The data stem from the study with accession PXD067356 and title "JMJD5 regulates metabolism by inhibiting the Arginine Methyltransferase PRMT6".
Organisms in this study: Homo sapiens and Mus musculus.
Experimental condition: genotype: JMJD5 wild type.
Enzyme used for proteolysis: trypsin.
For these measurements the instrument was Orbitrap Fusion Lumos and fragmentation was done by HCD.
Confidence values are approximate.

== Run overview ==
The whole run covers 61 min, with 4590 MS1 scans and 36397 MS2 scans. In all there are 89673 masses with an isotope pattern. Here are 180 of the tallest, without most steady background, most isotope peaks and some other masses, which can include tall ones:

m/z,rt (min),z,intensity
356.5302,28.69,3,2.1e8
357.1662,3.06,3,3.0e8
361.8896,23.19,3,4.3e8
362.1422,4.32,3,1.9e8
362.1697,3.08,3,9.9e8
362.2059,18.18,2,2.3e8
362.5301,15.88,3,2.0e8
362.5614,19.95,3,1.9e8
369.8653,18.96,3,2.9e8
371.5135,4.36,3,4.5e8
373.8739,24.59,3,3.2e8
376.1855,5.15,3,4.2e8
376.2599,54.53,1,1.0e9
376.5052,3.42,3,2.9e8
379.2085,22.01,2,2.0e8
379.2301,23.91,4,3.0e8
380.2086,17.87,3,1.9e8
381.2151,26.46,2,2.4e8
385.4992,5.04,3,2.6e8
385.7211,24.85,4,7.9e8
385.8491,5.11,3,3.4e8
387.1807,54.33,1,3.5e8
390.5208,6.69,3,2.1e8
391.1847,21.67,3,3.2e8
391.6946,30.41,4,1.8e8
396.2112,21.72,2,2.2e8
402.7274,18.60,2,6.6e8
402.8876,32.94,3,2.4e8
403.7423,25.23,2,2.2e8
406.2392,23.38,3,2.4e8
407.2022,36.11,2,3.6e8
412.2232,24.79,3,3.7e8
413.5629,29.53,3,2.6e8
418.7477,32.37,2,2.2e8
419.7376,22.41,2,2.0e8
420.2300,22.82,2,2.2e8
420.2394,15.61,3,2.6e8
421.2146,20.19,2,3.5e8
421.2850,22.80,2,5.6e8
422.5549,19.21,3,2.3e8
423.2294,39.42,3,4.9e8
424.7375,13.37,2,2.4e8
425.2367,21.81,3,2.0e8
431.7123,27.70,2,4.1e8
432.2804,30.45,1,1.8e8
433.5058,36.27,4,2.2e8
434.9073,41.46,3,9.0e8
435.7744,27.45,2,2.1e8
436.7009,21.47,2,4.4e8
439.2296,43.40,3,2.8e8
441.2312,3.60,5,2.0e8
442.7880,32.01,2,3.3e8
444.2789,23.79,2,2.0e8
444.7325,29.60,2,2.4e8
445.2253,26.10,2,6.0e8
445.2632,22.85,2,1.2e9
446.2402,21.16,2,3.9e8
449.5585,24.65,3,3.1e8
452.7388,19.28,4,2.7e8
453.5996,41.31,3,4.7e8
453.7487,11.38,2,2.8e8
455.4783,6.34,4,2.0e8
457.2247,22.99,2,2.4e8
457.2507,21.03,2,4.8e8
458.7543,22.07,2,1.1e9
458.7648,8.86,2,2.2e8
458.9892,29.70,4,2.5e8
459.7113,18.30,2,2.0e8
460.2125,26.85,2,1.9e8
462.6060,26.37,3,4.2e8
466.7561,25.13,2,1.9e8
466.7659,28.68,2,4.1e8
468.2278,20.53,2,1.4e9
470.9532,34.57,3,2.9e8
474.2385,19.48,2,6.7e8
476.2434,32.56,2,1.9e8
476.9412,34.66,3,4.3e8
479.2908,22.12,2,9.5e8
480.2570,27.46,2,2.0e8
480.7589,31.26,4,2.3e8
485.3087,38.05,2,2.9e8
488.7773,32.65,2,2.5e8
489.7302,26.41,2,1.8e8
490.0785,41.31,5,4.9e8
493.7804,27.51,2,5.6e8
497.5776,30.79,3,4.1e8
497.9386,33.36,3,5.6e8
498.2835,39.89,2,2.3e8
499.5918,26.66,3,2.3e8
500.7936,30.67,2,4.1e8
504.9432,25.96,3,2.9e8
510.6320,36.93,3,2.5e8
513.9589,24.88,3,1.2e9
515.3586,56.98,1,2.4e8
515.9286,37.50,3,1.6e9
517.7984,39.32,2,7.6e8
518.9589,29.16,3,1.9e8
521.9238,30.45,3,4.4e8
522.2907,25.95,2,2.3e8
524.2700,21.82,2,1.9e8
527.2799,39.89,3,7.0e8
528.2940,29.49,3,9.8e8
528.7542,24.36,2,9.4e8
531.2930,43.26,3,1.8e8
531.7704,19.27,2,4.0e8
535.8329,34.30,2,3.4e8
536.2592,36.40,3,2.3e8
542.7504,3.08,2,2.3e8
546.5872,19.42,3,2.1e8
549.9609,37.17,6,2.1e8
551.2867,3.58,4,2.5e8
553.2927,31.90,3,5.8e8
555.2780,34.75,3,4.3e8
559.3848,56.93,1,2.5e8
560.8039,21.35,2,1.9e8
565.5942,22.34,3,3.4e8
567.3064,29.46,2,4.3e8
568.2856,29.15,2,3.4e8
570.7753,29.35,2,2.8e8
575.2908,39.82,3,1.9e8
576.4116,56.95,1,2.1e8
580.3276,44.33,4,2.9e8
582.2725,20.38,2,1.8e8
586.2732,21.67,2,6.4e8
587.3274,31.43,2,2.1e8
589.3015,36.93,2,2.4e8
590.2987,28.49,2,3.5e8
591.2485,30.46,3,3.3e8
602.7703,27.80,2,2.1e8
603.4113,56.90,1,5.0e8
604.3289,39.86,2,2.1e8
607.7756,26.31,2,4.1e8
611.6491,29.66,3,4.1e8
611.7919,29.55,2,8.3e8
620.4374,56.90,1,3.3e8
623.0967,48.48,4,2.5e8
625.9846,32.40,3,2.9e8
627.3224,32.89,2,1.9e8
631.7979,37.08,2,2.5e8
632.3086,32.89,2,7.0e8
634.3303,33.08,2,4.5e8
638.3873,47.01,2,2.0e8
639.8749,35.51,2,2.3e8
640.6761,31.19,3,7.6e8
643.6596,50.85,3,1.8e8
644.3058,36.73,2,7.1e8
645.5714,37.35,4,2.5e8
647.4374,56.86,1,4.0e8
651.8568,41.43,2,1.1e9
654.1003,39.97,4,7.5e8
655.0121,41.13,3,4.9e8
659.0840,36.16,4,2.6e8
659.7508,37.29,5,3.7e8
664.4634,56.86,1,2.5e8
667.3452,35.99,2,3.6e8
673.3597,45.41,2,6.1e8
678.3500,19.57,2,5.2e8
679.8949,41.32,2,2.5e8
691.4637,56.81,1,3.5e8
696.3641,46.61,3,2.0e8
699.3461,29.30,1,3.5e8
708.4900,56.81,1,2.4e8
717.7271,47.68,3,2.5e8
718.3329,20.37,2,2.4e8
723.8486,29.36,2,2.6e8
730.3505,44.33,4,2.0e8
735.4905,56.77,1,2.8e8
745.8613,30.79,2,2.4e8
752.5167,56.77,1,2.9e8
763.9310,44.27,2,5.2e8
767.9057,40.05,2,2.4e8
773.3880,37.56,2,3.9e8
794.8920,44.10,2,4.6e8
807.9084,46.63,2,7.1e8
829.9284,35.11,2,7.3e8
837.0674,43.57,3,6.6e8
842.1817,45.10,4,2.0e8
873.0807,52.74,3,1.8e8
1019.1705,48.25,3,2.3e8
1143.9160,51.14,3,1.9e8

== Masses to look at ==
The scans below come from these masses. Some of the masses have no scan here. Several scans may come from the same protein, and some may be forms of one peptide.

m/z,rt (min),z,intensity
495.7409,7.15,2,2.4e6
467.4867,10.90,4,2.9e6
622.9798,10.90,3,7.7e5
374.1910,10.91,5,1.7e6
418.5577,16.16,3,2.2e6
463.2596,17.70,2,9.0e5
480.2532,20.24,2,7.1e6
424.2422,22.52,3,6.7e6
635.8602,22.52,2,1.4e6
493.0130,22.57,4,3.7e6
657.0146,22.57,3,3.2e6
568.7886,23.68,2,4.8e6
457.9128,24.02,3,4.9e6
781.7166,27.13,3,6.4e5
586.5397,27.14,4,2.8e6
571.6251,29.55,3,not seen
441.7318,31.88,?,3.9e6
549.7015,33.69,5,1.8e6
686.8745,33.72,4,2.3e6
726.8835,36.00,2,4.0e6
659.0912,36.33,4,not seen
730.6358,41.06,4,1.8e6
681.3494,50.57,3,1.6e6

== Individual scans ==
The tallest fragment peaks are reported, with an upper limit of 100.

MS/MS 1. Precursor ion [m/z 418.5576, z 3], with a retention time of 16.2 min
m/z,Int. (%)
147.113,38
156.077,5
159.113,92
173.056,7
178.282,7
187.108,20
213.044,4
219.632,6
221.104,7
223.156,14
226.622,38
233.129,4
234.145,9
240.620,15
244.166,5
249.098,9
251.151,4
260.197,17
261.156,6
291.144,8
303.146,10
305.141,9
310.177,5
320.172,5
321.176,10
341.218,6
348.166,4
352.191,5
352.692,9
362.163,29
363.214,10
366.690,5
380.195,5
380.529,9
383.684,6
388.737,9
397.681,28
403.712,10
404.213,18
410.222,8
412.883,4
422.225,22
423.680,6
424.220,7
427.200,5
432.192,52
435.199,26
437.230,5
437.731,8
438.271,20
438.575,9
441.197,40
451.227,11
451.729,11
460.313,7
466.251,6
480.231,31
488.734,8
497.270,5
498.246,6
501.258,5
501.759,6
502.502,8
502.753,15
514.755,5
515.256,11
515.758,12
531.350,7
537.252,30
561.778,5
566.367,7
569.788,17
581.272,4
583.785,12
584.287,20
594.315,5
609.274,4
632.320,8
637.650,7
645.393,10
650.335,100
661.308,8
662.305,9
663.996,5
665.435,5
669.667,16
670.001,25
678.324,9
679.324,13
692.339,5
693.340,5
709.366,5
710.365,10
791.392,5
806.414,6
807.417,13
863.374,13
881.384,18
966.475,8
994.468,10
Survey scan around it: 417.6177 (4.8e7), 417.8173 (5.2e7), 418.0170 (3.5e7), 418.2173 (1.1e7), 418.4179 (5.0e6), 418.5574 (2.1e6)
Peptide matches:
1) GREHENASILK (confidence 99%)
From: Uncharacterized protein KIAA1671 (KIAA1671, Q9BY89)
Fragment annotation: y1 at 147.11, b4²⁺ at 240.62, y2 at 260.20, b5²⁺ at 305.14, b6²⁺ at 362.16, b7²⁺ at 397.68, prec-NH3³⁺ at 412.88, b8-H2O²⁺ at 432.19, b8²⁺ at 441.20, y4 at 460.31, b4 at 480.23, b9-H2O²⁺ at 488.73, y5 at 531.35, b5 at 609.27, y6 at 645.39, b8-H2O at 863.37, b8 at 881.38, a9 at 966.48, b9 at 994.47

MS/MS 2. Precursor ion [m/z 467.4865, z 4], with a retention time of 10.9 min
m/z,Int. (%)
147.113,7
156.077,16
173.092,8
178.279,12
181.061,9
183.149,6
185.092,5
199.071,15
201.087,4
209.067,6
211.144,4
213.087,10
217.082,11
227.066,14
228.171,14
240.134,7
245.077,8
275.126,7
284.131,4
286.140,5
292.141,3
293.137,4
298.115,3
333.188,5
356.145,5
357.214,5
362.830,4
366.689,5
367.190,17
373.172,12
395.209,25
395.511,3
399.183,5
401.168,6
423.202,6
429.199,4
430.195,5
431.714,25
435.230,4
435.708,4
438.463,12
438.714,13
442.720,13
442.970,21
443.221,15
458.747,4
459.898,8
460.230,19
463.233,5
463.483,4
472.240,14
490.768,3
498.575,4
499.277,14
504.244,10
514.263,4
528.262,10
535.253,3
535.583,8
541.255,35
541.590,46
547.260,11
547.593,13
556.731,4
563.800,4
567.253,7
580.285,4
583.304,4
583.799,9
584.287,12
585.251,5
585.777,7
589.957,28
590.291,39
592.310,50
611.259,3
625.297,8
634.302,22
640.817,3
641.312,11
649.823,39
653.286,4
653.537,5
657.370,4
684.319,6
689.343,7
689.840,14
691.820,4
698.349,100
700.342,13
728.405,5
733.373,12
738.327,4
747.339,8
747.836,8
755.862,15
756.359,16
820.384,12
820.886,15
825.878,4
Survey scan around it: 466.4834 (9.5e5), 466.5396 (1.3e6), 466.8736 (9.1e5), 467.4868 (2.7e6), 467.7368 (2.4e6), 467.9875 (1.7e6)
Peptide matches:
1) VKEDPDGEHARRAMQK (confidence 99%)
From: Heterogeneous nuclear ribonucleoprotein M (HNRNPM, P52272)
Fragment annotation: y1 at 147.11, b2-NH3 at 211.14, b2 at 228.17, y8³⁺ at 333.19, b3 at 357.21, int(KED) at 373.17, y10³⁺ at 395.21, y15⁴⁺ at 442.72, y15⁴⁺ 13C at 442.97, y15⁴⁺ 13C2 at 443.22, prec-NH3⁴⁺ at 463.23, prec-NH3⁴⁺ 13C at 463.48, b4 at 472.24, y8-NH3²⁺ at 490.77, y8²⁺ at 499.28, y13³⁺ at 504.24, y14³⁺ at 547.26, y14³⁺ 13C at 547.59, y9²⁺ at 563.80, y10-H2O²⁺ at 583.30, y10-NH3²⁺ at 583.80, y15³⁺ at 589.96, y15³⁺ 13C at 590.29, y10²⁺ at 592.31, y11-H2O²⁺ at 640.82, y11-NH3²⁺ at 641.31, y11²⁺ at 649.82, b6 at 684.32, y12-H2O²⁺ at 689.34, y12-NH3²⁺ at 689.84, y12²⁺ at 698.35, y13²⁺ at 755.86, y13²⁺ 13C at 756.36, y14²⁺ at 820.38, y14²⁺ 13C at 820.89

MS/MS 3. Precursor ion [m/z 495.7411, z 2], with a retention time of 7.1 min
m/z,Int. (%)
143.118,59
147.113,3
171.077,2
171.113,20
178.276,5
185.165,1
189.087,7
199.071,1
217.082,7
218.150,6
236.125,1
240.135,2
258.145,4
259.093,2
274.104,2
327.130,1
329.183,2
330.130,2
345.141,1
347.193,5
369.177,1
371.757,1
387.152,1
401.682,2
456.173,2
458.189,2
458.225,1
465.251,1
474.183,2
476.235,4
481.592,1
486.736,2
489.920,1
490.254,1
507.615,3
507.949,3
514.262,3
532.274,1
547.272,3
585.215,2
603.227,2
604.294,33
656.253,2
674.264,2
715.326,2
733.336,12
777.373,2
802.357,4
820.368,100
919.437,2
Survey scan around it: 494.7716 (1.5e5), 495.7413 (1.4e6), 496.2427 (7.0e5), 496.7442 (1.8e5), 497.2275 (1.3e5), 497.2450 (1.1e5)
Peptide matches:
1) AVSEGAEEAK (confidence 99%)
From: Uncharacterized protein KIAA1671 (KIAA1671, Q9BY89)
Fragment annotation: a2 at 143.12, y1 at 147.11, b2 at 171.11, int(SE-CO) at 189.09, int(SE-H2O) at 199.07, int(SE) at 217.08, y2 at 218.15, b3-H2O at 240.14, b3 at 258.15, int(EE) at 259.09, int(SEG) at 274.10, y3-H2O at 329.18, int(AEE) at 330.13, int(SEGA) at 345.14, y3 at 347.19, b4-H2O at 369.18, int(EGAE) at 387.15, y8-H2O²⁺ at 401.68, y4-H2O at 458.23, y4 at 476.24, prec-H2O²⁺ at 486.74, y5 at 547.27, y6 at 604.29, y7-H2O at 715.33, y7 at 733.34, y8-H2O at 802.36, y8 at 820.37, y9 at 919.44

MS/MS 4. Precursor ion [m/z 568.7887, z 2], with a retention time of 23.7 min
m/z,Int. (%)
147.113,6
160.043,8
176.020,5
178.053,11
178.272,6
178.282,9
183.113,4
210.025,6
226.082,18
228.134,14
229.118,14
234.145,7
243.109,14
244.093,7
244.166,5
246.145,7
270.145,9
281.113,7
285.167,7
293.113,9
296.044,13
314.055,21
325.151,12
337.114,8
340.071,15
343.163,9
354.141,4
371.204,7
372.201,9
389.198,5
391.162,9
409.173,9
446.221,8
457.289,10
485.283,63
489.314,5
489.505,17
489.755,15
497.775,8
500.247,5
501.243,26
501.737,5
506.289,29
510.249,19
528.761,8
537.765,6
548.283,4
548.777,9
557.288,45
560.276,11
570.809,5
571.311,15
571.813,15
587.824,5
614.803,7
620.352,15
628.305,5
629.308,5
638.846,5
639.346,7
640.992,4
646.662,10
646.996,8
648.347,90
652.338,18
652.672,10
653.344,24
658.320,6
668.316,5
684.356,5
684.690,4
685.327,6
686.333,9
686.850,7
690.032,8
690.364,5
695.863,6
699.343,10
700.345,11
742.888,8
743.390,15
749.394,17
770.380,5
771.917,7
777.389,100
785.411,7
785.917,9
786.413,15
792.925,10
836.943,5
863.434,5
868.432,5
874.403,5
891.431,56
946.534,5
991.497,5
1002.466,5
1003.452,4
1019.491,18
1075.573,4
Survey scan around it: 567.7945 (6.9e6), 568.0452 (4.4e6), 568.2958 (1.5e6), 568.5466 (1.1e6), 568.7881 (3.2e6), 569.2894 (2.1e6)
Peptide matches:
1) RQSLYENQV (confidence 99%)
From: Uncharacterized protein KIAA1671 (KIAA1671, Q9BY89)
Fragment annotation: y2-H2O at 228.13, y2-NH3 at 229.12, y2 at 246.15, b2 at 285.17, y3-NH3 at 343.16, b3 at 372.20, b6²⁺ at 389.20, b7²⁺ at 446.22, a4 at 457.29, b4 at 485.28, b8-H2O²⁺ at 501.24, b8-NH3²⁺ at 501.74, b8²⁺ at 510.25, prec-NH3²⁺ at 560.28, a5 at 620.35, b5 at 648.35, a6 at 749.39, b6 at 777.39, a7 at 863.43, b7-NH3 at 874.40, b7 at 891.43, a8 at 991.50, b8-NH3 at 1002.47, b8 at 1019.49

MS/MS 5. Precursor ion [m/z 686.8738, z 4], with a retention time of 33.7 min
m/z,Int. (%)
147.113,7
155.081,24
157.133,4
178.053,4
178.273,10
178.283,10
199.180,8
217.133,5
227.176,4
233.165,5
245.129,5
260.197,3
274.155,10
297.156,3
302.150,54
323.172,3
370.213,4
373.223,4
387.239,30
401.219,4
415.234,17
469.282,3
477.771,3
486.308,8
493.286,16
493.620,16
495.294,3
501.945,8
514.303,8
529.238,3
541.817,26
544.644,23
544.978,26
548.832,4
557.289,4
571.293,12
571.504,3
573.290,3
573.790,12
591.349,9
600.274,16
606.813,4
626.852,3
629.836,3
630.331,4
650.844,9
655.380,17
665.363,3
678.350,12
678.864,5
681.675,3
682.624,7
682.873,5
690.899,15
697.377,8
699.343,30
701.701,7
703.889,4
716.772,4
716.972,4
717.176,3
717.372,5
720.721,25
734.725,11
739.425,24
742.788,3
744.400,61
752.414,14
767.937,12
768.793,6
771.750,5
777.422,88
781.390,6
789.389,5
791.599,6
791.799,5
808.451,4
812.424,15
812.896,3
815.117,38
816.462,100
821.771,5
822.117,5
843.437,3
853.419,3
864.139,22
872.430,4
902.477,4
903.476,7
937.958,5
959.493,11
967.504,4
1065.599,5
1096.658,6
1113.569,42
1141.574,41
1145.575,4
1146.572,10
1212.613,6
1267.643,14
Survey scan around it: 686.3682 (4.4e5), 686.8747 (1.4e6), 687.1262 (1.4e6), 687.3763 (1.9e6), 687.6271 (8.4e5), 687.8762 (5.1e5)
Peptide matches:
1) GPFIVAAREGDPGPAQVPQPAVRMRK (confidence 99%)
From: Uncharacterized protein KIAA1671 (KIAA1671, Q9BY89)
Fragment annotation: y1 at 147.11, b2 at 155.08, int(PF-CO) at 217.13, int(PF) at 245.13, a3 at 274.16, int(PAQ) at 297.16, b3 at 302.15, int(PQP) at 323.17, a4 at 387.24, b4 at 415.23, a5 at 486.31, y8²⁺ at 493.29, b5 at 514.30, y9²⁺ at 541.82, y15³⁺ at 544.64, y15³⁺ 13C at 544.98, b11²⁺ at 557.29, y10²⁺ at 591.35, y11²⁺ at 655.38, prec-NH3⁴⁺ at 682.62, prec-NH3⁴⁺ 13C at 682.87, y12²⁺ at 690.90, y20³⁺ at 720.72, y13²⁺ at 739.43, y21³⁺ at 744.40, y14²⁺ at 767.94, y22³⁺ at 777.42, y23³⁺ at 815.12, y15²⁺ at 816.46, y24³⁺ at 864.14, y9-NH3 at 1065.60, b11 at 1113.57, b13 at 1267.64

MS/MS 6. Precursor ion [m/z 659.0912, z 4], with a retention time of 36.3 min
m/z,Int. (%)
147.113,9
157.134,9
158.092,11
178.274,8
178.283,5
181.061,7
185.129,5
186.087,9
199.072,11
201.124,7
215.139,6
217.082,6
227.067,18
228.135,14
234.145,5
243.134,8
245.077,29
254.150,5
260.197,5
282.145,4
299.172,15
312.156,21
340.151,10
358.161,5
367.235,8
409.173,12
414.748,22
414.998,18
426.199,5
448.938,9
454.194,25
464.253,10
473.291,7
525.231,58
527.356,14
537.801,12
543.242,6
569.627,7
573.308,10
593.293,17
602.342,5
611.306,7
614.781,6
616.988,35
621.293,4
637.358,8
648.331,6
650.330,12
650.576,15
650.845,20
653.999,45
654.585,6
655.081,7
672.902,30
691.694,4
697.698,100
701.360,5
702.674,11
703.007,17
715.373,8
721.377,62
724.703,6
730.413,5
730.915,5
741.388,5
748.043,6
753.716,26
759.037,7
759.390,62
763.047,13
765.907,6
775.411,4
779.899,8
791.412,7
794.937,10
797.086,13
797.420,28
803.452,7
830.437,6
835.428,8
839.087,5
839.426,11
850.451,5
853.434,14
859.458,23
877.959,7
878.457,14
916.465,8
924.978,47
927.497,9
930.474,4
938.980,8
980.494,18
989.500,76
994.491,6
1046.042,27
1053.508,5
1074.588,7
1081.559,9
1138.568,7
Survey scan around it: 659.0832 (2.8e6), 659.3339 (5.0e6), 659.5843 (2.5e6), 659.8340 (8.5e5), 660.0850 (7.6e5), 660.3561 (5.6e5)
Peptide matches:
1) AERTPVSHPQRMPAFPGMDPAVLK selected as M+1 (confidence 85%)
From: Uncharacterized protein KIAA1671 (KIAA1671, Q9BY89)
Fragment annotation: y1 at 147.11, y2 at 260.20, y9²⁺ at 464.25, y5 at 527.36, y11²⁺ at 573.31, prec-NH3⁴⁺ at 654.59, b19³⁺ at 702.67, b19³⁺ 13C at 703.01, b7 at 741.39, y21³⁺ at 759.39, b14²⁺ at 779.90, y8 at 830.44, a8 at 850.45, b15²⁺ at 853.43, y16²⁺ at 877.96, b8 at 878.46, y9 at 927.50, b17²⁺ at 930.47, b19²⁺ at 1053.51

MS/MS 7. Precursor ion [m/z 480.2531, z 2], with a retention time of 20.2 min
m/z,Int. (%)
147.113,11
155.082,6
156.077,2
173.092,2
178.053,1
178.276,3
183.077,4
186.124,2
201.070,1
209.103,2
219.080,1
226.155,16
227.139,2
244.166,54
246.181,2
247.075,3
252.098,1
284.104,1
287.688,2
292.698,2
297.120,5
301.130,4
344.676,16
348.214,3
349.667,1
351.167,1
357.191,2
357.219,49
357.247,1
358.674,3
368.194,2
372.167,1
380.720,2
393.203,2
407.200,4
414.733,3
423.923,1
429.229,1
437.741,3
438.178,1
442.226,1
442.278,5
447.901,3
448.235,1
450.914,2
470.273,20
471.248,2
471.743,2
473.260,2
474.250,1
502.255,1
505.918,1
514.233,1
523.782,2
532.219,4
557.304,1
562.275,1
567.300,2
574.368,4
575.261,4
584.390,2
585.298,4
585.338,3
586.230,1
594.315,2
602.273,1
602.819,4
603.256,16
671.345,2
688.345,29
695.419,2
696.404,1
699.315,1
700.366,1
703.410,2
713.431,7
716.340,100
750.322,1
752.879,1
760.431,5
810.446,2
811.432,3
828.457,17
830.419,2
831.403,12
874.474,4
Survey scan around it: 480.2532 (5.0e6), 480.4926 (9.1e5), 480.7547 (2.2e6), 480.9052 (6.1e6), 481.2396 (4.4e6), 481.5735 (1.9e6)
Peptide matches:
1) MDERALPK (confidence 99%)
From: Heterogeneous nuclear ribonucleoprotein M (HNRNPM, P52272)
Fragment annotation: y1 at 147.11, a2 at 219.08, y2-H2O at 226.16, y2-NH3 at 227.14, y2 at 244.17, b2 at 247.08, y5²⁺ at 292.70, y6-H2O²⁺ at 348.21, b6-H2O²⁺ at 349.67, int(ERA) at 357.19, y6²⁺ at 357.22, y3 at 357.25, b6²⁺ at 358.67, b7²⁺ at 407.20, y7²⁺ at 414.73, int(ERAL) at 470.27, prec-H2O²⁺ at 471.25, prec-NH3²⁺ at 471.74, b4 at 532.22, a5 at 575.26, y5 at 584.39, b5-NH3 at 586.23, b5 at 603.26, a6 at 688.35, y6-H2O at 695.42, y6-NH3 at 696.40, b6-NH3 at 699.32, y6 at 713.43, b6 at 716.34, y7-H2O at 810.45, y7-NH3 at 811.43, y7 at 828.46

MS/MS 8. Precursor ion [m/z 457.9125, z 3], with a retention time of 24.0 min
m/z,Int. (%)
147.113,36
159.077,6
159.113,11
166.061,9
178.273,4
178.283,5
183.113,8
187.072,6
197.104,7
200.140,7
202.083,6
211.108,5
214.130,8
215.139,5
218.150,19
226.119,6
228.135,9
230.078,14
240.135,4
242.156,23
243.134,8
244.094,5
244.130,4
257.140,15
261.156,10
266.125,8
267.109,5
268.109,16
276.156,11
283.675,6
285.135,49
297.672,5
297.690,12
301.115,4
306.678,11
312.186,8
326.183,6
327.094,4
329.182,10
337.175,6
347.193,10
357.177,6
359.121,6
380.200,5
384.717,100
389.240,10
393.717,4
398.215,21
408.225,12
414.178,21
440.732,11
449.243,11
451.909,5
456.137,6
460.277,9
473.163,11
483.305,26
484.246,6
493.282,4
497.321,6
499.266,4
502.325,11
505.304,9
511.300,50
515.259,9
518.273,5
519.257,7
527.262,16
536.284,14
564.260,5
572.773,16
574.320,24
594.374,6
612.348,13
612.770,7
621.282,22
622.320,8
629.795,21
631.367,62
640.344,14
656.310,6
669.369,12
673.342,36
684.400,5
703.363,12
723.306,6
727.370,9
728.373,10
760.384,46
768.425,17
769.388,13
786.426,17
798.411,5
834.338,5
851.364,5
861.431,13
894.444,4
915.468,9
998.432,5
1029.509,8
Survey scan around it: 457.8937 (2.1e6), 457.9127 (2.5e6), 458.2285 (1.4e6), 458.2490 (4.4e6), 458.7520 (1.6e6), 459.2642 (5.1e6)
Peptide matches:
1) GRPSLTGENLEAK (confidence 99%)
From: Uncharacterized protein KIAA1671 (KIAA1671, Q9BY89)
Fragment annotation: y1 at 147.11, b2-NH3 at 197.10, y2-H2O at 200.14, b2 at 214.13, y2 at 218.15, b6-H2O²⁺ at 297.67, int(GEN) at 301.12, b6²⁺ at 306.68, b7-H2O²⁺ at 326.18, y3-H2O at 329.18, y3 at 347.19, int(ENL) at 357.18, b4-H2O at 380.20, b4 at 398.22, prec-H2O³⁺ at 451.91, y4 at 460.28, a5 at 483.31, b5 at 511.30, y5 at 574.32, b6 at 612.35, b7 at 669.37, y6 at 703.36, y7 at 760.38, b8 at 798.41, y8 at 861.43, b9-H2O at 894.44
Another precursor seems to contribute: FHEILEK (2+, m/z 458.25): y2 at 276.16, b2 at 285.14, y3 at 389.24, b3 at 414.18, y4 at 502.33, b4 at 527.26, y5 at 631.37, b5 at 640.34, y6 at 768.43, b6 at 769.39

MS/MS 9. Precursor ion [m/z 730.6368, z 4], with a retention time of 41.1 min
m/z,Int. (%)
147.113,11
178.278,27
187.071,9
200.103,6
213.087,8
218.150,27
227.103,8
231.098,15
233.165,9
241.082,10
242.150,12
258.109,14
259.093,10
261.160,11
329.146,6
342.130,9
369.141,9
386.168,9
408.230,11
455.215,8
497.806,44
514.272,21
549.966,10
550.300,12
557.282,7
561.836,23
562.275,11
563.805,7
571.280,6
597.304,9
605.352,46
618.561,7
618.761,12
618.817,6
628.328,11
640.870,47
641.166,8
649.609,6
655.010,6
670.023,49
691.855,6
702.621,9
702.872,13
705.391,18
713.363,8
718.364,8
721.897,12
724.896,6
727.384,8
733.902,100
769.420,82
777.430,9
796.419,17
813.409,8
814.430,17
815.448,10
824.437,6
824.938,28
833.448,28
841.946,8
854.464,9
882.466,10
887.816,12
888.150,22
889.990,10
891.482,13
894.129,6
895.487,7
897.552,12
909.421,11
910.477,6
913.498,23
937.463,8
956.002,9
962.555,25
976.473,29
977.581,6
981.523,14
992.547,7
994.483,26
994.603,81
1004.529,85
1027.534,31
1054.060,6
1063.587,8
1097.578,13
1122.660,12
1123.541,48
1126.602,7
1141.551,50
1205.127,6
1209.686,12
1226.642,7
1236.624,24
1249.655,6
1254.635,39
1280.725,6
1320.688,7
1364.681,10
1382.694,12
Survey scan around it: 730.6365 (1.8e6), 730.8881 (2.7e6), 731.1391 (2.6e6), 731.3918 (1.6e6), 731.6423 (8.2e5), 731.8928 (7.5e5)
Peptide matches:
1) EETLTRTYFLQAGEASGAPPARILEAK (confidence 99%)
From: Uncharacterized protein KIAA1671 (KIAA1671, Q9BY89)
Fragment annotation: y1 at 147.11, int(GE) at 187.07, int(QA) at 200.10, y2 at 218.15, a2 at 231.10, int(FL-CO) at 233.17, b2-H2O at 241.08, int(LQ) at 242.15, int(AGE) at 258.11, b2 at 259.09, int(FL) at 261.16, int(AGEA) at 329.15, b3-H2O at 342.13, int(QAGE) at 386.17, b4-H2O at 455.22, y9²⁺ at 497.81, y11²⁺ at 561.84, b9-H2O²⁺ at 562.28, b9²⁺ at 571.28, y12²⁺ at 605.35, b10-H2O²⁺ at 618.82, y13²⁺ at 640.87, b11²⁺ at 691.86, y14²⁺ at 705.39, b12-H2O²⁺ at 718.36, y15-H2O²⁺ at 724.90, y15²⁺ at 733.90, y16²⁺ at 769.42, b7-H2O at 813.41, y17-H2O²⁺ at 824.44, y17-NH3²⁺ at 824.94, y17²⁺ at 833.45, y25³⁺ at 887.82, y25³⁺ 13C at 888.15, y18²⁺ at 889.99, y8 at 897.55, b8-H2O at 976.47, y9-NH3 at 977.58, b8 at 994.48, y9 at 994.60, y11 at 1122.66, b9-H2O at 1123.54, b9 at 1141.55, y12 at 1209.69, a10 at 1226.64, b10-H2O at 1236.62, b10 at 1254.64, y13 at 1280.73, b11-H2O at 1364.68, b11 at 1382.69

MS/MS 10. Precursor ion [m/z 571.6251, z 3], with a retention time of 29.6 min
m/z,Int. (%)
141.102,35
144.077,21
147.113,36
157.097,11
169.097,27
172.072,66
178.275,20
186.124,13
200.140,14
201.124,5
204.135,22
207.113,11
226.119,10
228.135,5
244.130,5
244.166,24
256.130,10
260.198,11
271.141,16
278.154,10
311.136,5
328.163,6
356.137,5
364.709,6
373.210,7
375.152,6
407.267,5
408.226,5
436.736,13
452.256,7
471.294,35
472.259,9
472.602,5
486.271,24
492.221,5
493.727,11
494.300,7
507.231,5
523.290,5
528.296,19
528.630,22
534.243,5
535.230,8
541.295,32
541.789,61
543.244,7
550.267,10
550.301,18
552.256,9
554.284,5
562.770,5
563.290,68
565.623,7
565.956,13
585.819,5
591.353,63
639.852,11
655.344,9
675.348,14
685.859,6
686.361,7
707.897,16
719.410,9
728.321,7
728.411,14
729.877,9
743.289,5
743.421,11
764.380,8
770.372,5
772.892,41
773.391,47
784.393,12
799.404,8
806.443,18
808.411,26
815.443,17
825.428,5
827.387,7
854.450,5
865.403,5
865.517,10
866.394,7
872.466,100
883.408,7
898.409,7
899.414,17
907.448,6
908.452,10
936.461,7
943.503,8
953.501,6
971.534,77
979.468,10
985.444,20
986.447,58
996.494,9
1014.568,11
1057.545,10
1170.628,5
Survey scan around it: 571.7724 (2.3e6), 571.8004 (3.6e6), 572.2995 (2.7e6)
Peptide matches:
1) PASSAEINHSFTPGLGK (confidence 99%)
From: Uncharacterized protein KIAA1671 (KIAA1671, Q9BY89)
Fragment annotation: a2 at 141.10, y1 at 147.11, b2 at 169.10, y2-H2O at 186.12, y2 at 204.14, a3 at 228.14, b3 at 256.13, int(SSAE) at 375.15, y5 at 471.29, y9²⁺ at 472.26, b6 at 543.24, prec-H2O³⁺ at 565.62, prec-NH3³⁺ at 565.96, y11²⁺ at 585.82, y13²⁺ at 685.86, y13²⁺ 13C at 686.36, y7 at 719.41, y15-NH3²⁺ at 764.38, b8 at 770.37, y15²⁺ at 772.89, y15²⁺ 13C at 773.39, y16-H2O²⁺ at 799.40, y8 at 806.44, y16²⁺ at 808.41, y9 at 943.50, y10 at 1057.55, y11 at 1170.63

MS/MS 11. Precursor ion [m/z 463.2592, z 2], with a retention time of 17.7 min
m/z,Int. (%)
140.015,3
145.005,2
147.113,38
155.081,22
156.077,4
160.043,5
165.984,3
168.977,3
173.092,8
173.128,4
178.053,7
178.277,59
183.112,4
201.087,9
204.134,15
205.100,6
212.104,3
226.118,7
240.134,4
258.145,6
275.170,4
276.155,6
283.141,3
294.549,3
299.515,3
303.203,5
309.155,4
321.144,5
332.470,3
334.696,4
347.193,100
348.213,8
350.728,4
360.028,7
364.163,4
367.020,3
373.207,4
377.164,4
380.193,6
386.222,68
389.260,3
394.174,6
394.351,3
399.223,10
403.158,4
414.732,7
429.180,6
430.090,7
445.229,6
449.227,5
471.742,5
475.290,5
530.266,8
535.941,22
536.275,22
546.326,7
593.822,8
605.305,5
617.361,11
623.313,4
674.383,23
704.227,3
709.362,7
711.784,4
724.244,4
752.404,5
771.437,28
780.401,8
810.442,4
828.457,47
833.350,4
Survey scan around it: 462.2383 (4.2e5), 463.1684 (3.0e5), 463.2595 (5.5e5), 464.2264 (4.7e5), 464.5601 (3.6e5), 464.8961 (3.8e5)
Peptide matches:
1) PGPGAAATVGK (confidence 99%)
From: Uncharacterized protein KIAA1671 (KIAA1671, Q9BY89)
Fragment annotation: y1 at 147.11, b2 at 155.08, y2 at 204.13, int(GPG) at 212.10, int(PGA) at 226.12, int(TVG-H2O) at 240.13, int(TVG) at 258.15, int(GPGA) at 283.14, y3 at 303.20, b4 at 309.16, b5 at 380.19, y9²⁺ at 386.22, y10²⁺ at 414.73, y5 at 475.29, y6 at 546.33, b8-H2O at 605.31, y7 at 617.36, b8 at 623.31, y8 at 674.38, y9 at 771.44, y10-H2O at 810.44, y10 at 828.46

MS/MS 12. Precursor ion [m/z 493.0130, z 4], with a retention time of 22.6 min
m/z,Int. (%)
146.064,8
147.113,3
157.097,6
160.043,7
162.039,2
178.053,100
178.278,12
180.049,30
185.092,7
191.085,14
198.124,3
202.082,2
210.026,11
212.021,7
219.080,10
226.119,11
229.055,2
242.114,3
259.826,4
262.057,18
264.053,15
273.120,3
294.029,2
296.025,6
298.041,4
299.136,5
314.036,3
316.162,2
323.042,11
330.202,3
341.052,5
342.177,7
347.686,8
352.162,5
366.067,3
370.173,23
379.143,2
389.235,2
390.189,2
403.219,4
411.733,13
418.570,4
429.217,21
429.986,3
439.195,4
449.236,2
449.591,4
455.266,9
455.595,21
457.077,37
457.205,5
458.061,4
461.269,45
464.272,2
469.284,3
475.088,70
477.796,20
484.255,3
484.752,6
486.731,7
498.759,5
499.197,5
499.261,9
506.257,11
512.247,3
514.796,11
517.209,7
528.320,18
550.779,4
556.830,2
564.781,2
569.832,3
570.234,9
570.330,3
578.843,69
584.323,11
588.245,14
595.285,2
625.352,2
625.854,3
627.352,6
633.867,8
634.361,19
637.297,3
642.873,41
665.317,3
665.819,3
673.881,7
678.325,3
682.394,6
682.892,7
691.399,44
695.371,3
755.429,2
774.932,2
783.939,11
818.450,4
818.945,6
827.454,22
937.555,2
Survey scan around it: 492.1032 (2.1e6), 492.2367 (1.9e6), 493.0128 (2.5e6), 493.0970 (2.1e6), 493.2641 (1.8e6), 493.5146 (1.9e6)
Peptide matches:
1) MSPSGGAPQTTPTLRSRPK (confidence 99%)
From: Uncharacterized protein KIAA1671 (KIAA1671, Q9BY89)
Fragment annotation: y1 at 147.11, a2 at 191.09, int(SGG) at 202.08, b2 at 219.08, int(GAP) at 226.12, int(PSG) at 242.11, int(SGGA) at 273.12, int(PSGG) at 299.14, int(PSGGA) at 370.17, y12³⁺ at 461.27, y4-H2O at 469.28, y8²⁺ at 477.80, b6-H2O at 499.20, b6 at 517.21, y9²⁺ at 528.32, b7-H2O at 570.23, y10-NH3²⁺ at 570.33, y10²⁺ at 578.84, y17³⁺ at 584.32, b7 at 588.25, y11-H2O²⁺ at 633.87, y11-NH3²⁺ at 634.36, y11²⁺ at 642.87, y12-H2O²⁺ at 682.39, y12-NH3²⁺ at 682.89, y12²⁺ at 691.40, y14²⁺ at 755.43, y15-H2O²⁺ at 774.93, y15²⁺ at 783.94, y16-H2O²⁺ at 818.45, y16-NH3²⁺ at 818.95, y16²⁺ at 827.45, y8-NH3 at 937.56

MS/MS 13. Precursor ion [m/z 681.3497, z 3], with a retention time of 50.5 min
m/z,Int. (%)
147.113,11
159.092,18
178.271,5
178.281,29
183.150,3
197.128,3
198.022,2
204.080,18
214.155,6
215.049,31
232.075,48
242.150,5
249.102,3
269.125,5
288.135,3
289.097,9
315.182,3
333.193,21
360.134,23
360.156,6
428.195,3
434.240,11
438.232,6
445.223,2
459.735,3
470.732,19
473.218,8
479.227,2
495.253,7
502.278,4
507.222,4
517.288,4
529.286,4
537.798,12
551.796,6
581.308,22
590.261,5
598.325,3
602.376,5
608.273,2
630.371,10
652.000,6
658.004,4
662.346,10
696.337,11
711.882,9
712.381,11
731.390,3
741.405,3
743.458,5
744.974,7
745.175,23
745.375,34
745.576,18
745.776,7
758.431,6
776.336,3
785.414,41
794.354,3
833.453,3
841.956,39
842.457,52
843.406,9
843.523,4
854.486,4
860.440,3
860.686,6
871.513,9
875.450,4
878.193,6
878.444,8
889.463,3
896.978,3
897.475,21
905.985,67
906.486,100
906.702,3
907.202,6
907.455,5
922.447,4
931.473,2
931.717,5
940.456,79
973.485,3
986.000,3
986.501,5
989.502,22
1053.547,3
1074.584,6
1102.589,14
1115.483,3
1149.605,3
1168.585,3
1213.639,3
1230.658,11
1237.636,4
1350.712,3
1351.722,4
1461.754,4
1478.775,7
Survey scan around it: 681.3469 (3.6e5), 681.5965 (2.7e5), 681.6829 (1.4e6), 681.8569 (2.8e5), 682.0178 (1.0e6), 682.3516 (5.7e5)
Peptide matches:
1) AC[Carbamidomethyl]QIFVRNLPFDFTWK (confidence 99%)
From: Heterogeneous nuclear ribonucleoprotein M (HNRNPM, P52272)
Fragment annotation: y1 at 147.11, W immonium at 159.09, a2 at 204.08, int(QI-CO) at 214.16, b2 at 232.08, int(QI) at 242.15, int(TW) at 288.14, int(C[Carbamidomethyl]Q) at 289.10, y2-H2O at 315.18, y2 at 333.19, b3 at 360.13, int(PFD) at 360.16, y3 at 434.24, b7²⁺ at 438.23, a4 at 445.22, y7²⁺ at 470.73, b4 at 473.22, b8²⁺ at 495.25, int(PFDF) at 507.22, int(FVRN) at 517.29, b9²⁺ at 551.80, y4 at 581.31, int(PFDFT) at 608.27, y10²⁺ at 662.35, y5 at 696.34, y11²⁺ at 711.88, y11²⁺ 13C at 712.38, y12²⁺ at 785.41, int(PFDFTW) at 794.35, y13²⁺ at 841.96, y13²⁺ 13C at 842.46, y6 at 843.41, b7 at 875.45, y14-H2O²⁺ at 896.98, y14-NH3²⁺ at 897.48, y14²⁺ at 905.99, y14²⁺ 13C at 906.49, y7-H2O at 922.45, y7 at 940.46, y15²⁺ at 986.00, y15²⁺ 13C at 986.50, b8 at 989.50, y8 at 1053.55, a9 at 1074.58, b9 at 1102.59

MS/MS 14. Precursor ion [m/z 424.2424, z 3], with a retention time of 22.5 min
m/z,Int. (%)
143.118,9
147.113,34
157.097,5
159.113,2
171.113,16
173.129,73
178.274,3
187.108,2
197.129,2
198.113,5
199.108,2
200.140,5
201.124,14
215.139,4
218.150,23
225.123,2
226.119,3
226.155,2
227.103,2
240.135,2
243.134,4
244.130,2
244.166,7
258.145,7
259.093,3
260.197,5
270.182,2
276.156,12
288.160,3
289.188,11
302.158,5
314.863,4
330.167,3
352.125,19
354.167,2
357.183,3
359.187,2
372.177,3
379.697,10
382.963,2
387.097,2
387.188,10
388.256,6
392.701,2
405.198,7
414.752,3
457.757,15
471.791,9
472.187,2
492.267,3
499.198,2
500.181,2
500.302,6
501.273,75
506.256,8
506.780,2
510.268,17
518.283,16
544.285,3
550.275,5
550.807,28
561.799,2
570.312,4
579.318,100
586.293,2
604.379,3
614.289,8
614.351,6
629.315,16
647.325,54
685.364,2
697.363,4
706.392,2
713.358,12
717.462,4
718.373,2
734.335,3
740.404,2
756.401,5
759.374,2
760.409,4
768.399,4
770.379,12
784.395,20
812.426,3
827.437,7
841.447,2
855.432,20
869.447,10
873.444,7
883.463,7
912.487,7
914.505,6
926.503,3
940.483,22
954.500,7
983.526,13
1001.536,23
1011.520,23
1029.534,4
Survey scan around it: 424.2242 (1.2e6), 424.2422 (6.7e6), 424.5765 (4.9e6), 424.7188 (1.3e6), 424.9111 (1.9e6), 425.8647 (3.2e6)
Peptide matches:
1) LGVSGSRPEVAAK (confidence 98%)
From: Uncharacterized protein KIAA1671 (KIAA1671, Q9BY89)
Fragment annotation: a2 at 143.12, y1 at 147.11, int(GV) at 157.10, int(VS-CO) at 159.11, b2 at 171.11, int(VS) at 187.11, int(PE-CO) at 199.11, y2-H2O at 200.14, y2-NH3 at 201.12, y2 at 218.15, int(GVS-H2O) at 226.12, int(PE) at 227.10, int(GVS) at 244.13, b3 at 270.18, y3 at 289.19, y4 at 388.26, y9²⁺ at 457.76, y10-H2O²⁺ at 492.27, b11-H2O²⁺ at 518.28, y11²⁺ at 550.81, y12-H2O²⁺ at 570.31, y12²⁺ at 579.32, y6 at 614.35, b9 at 883.46, y9 at 914.51, y10-H2O at 983.53, y10 at 1001.54

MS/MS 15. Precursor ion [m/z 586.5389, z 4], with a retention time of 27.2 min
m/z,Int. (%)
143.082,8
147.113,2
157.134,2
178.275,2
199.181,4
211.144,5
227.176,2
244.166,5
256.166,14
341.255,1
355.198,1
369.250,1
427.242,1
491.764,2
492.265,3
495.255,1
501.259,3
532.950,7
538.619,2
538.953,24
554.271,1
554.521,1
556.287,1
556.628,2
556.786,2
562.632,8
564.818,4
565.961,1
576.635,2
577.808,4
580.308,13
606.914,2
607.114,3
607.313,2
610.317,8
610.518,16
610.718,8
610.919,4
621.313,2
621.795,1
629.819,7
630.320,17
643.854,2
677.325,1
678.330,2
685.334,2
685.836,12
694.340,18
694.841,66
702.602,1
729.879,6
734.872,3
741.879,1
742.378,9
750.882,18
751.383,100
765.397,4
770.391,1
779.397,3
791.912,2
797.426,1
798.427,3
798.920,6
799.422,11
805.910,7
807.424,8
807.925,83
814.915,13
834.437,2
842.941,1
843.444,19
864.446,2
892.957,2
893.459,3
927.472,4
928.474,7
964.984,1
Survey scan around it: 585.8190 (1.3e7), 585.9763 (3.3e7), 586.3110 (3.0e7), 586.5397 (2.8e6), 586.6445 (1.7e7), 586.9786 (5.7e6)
Peptide matches:
1) VADEGSGPTAGDMAGLERPRAASK (confidence 90%)
From: Uncharacterized protein KIAA1671 (KIAA1671, Q9BY89)
Fragment annotation: y1 at 147.11, y17³⁺ at 576.64, y12²⁺ at 643.85, y14²⁺ at 729.88, y15²⁺ at 765.40, y17²⁺ at 864.45, y18²⁺ at 892.96, y18²⁺ 13C at 893.46, y19-H2O²⁺ at 927.47, y20²⁺ at 964.98

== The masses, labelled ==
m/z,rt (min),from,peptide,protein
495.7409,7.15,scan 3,AVSEGAEEAK,KIAA1671
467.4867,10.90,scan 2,VKEDPDGEHARRAMQK,HNRNPM
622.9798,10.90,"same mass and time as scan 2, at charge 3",VKEDPDGEHARRAMQK,HNRNPM
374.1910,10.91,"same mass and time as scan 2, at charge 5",VKEDPDGEHARRAMQK,HNRNPM
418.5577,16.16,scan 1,GREHENASILK,KIAA1671
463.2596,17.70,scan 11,PGPGAAATVGK,KIAA1671
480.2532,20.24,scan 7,MDERALPK,HNRNPM
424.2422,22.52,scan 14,LGVSGSRPEVAAK,KIAA1671
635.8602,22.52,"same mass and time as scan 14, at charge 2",LGVSGSRPEVAAK,KIAA1671
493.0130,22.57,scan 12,MSPSGGAPQTTPTLRSRPK,KIAA1671
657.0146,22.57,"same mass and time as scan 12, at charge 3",MSPSGGAPQTTPTLRSRPK,KIAA1671
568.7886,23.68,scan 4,RQSLYENQV,KIAA1671
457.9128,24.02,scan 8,GRPSLTGENLEAK,KIAA1671
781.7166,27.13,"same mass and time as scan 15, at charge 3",VADEGSGPTAGDMAGLERPRAASK,KIAA1671
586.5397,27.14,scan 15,VADEGSGPTAGDMAGLERPRAASK,KIAA1671
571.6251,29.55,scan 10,PASSAEINHSFTPGLGK,KIAA1671
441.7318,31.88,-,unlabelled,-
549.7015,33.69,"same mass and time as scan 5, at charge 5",GPFIVAAREGDPGPAQVPQPAVRMRK,KIAA1671
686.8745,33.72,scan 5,GPFIVAAREGDPGPAQVPQPAVRMRK,KIAA1671
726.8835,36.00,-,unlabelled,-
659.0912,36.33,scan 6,AERTPVSHPQRMPAFPGMDPAVLK selected as M+1,KIAA1671
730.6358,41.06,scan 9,EETLTRTYFLQAGEASGAPPARILEAK,KIAA1671
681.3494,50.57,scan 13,AC[Carbamidomethyl]QIFVRNLPFDFTWK,HNRNPM

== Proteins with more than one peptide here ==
- Scans 1, 3, 4, 5, 6, 8, 9, 10, 11, 12, 14 and 15: 12 peptides of Uncharacterized protein KIAA1671 (KIAA1671, Q9BY89). These scans cover residues 25-51, 159-181, 256-266, 301-324, 911-936, 1091-1101, 1153-1171, 1262-1278, 1438-1450, 1710-1733 and 1798-1806 of its 1806 residues.
- Scans 2, 7 and 13: 3 peptides of Heterogeneous nuclear ribonucleoprotein M (HNRNPM, P52272). These scans cover residues 144-159, 278-285 and 652-667 of its 730 residues.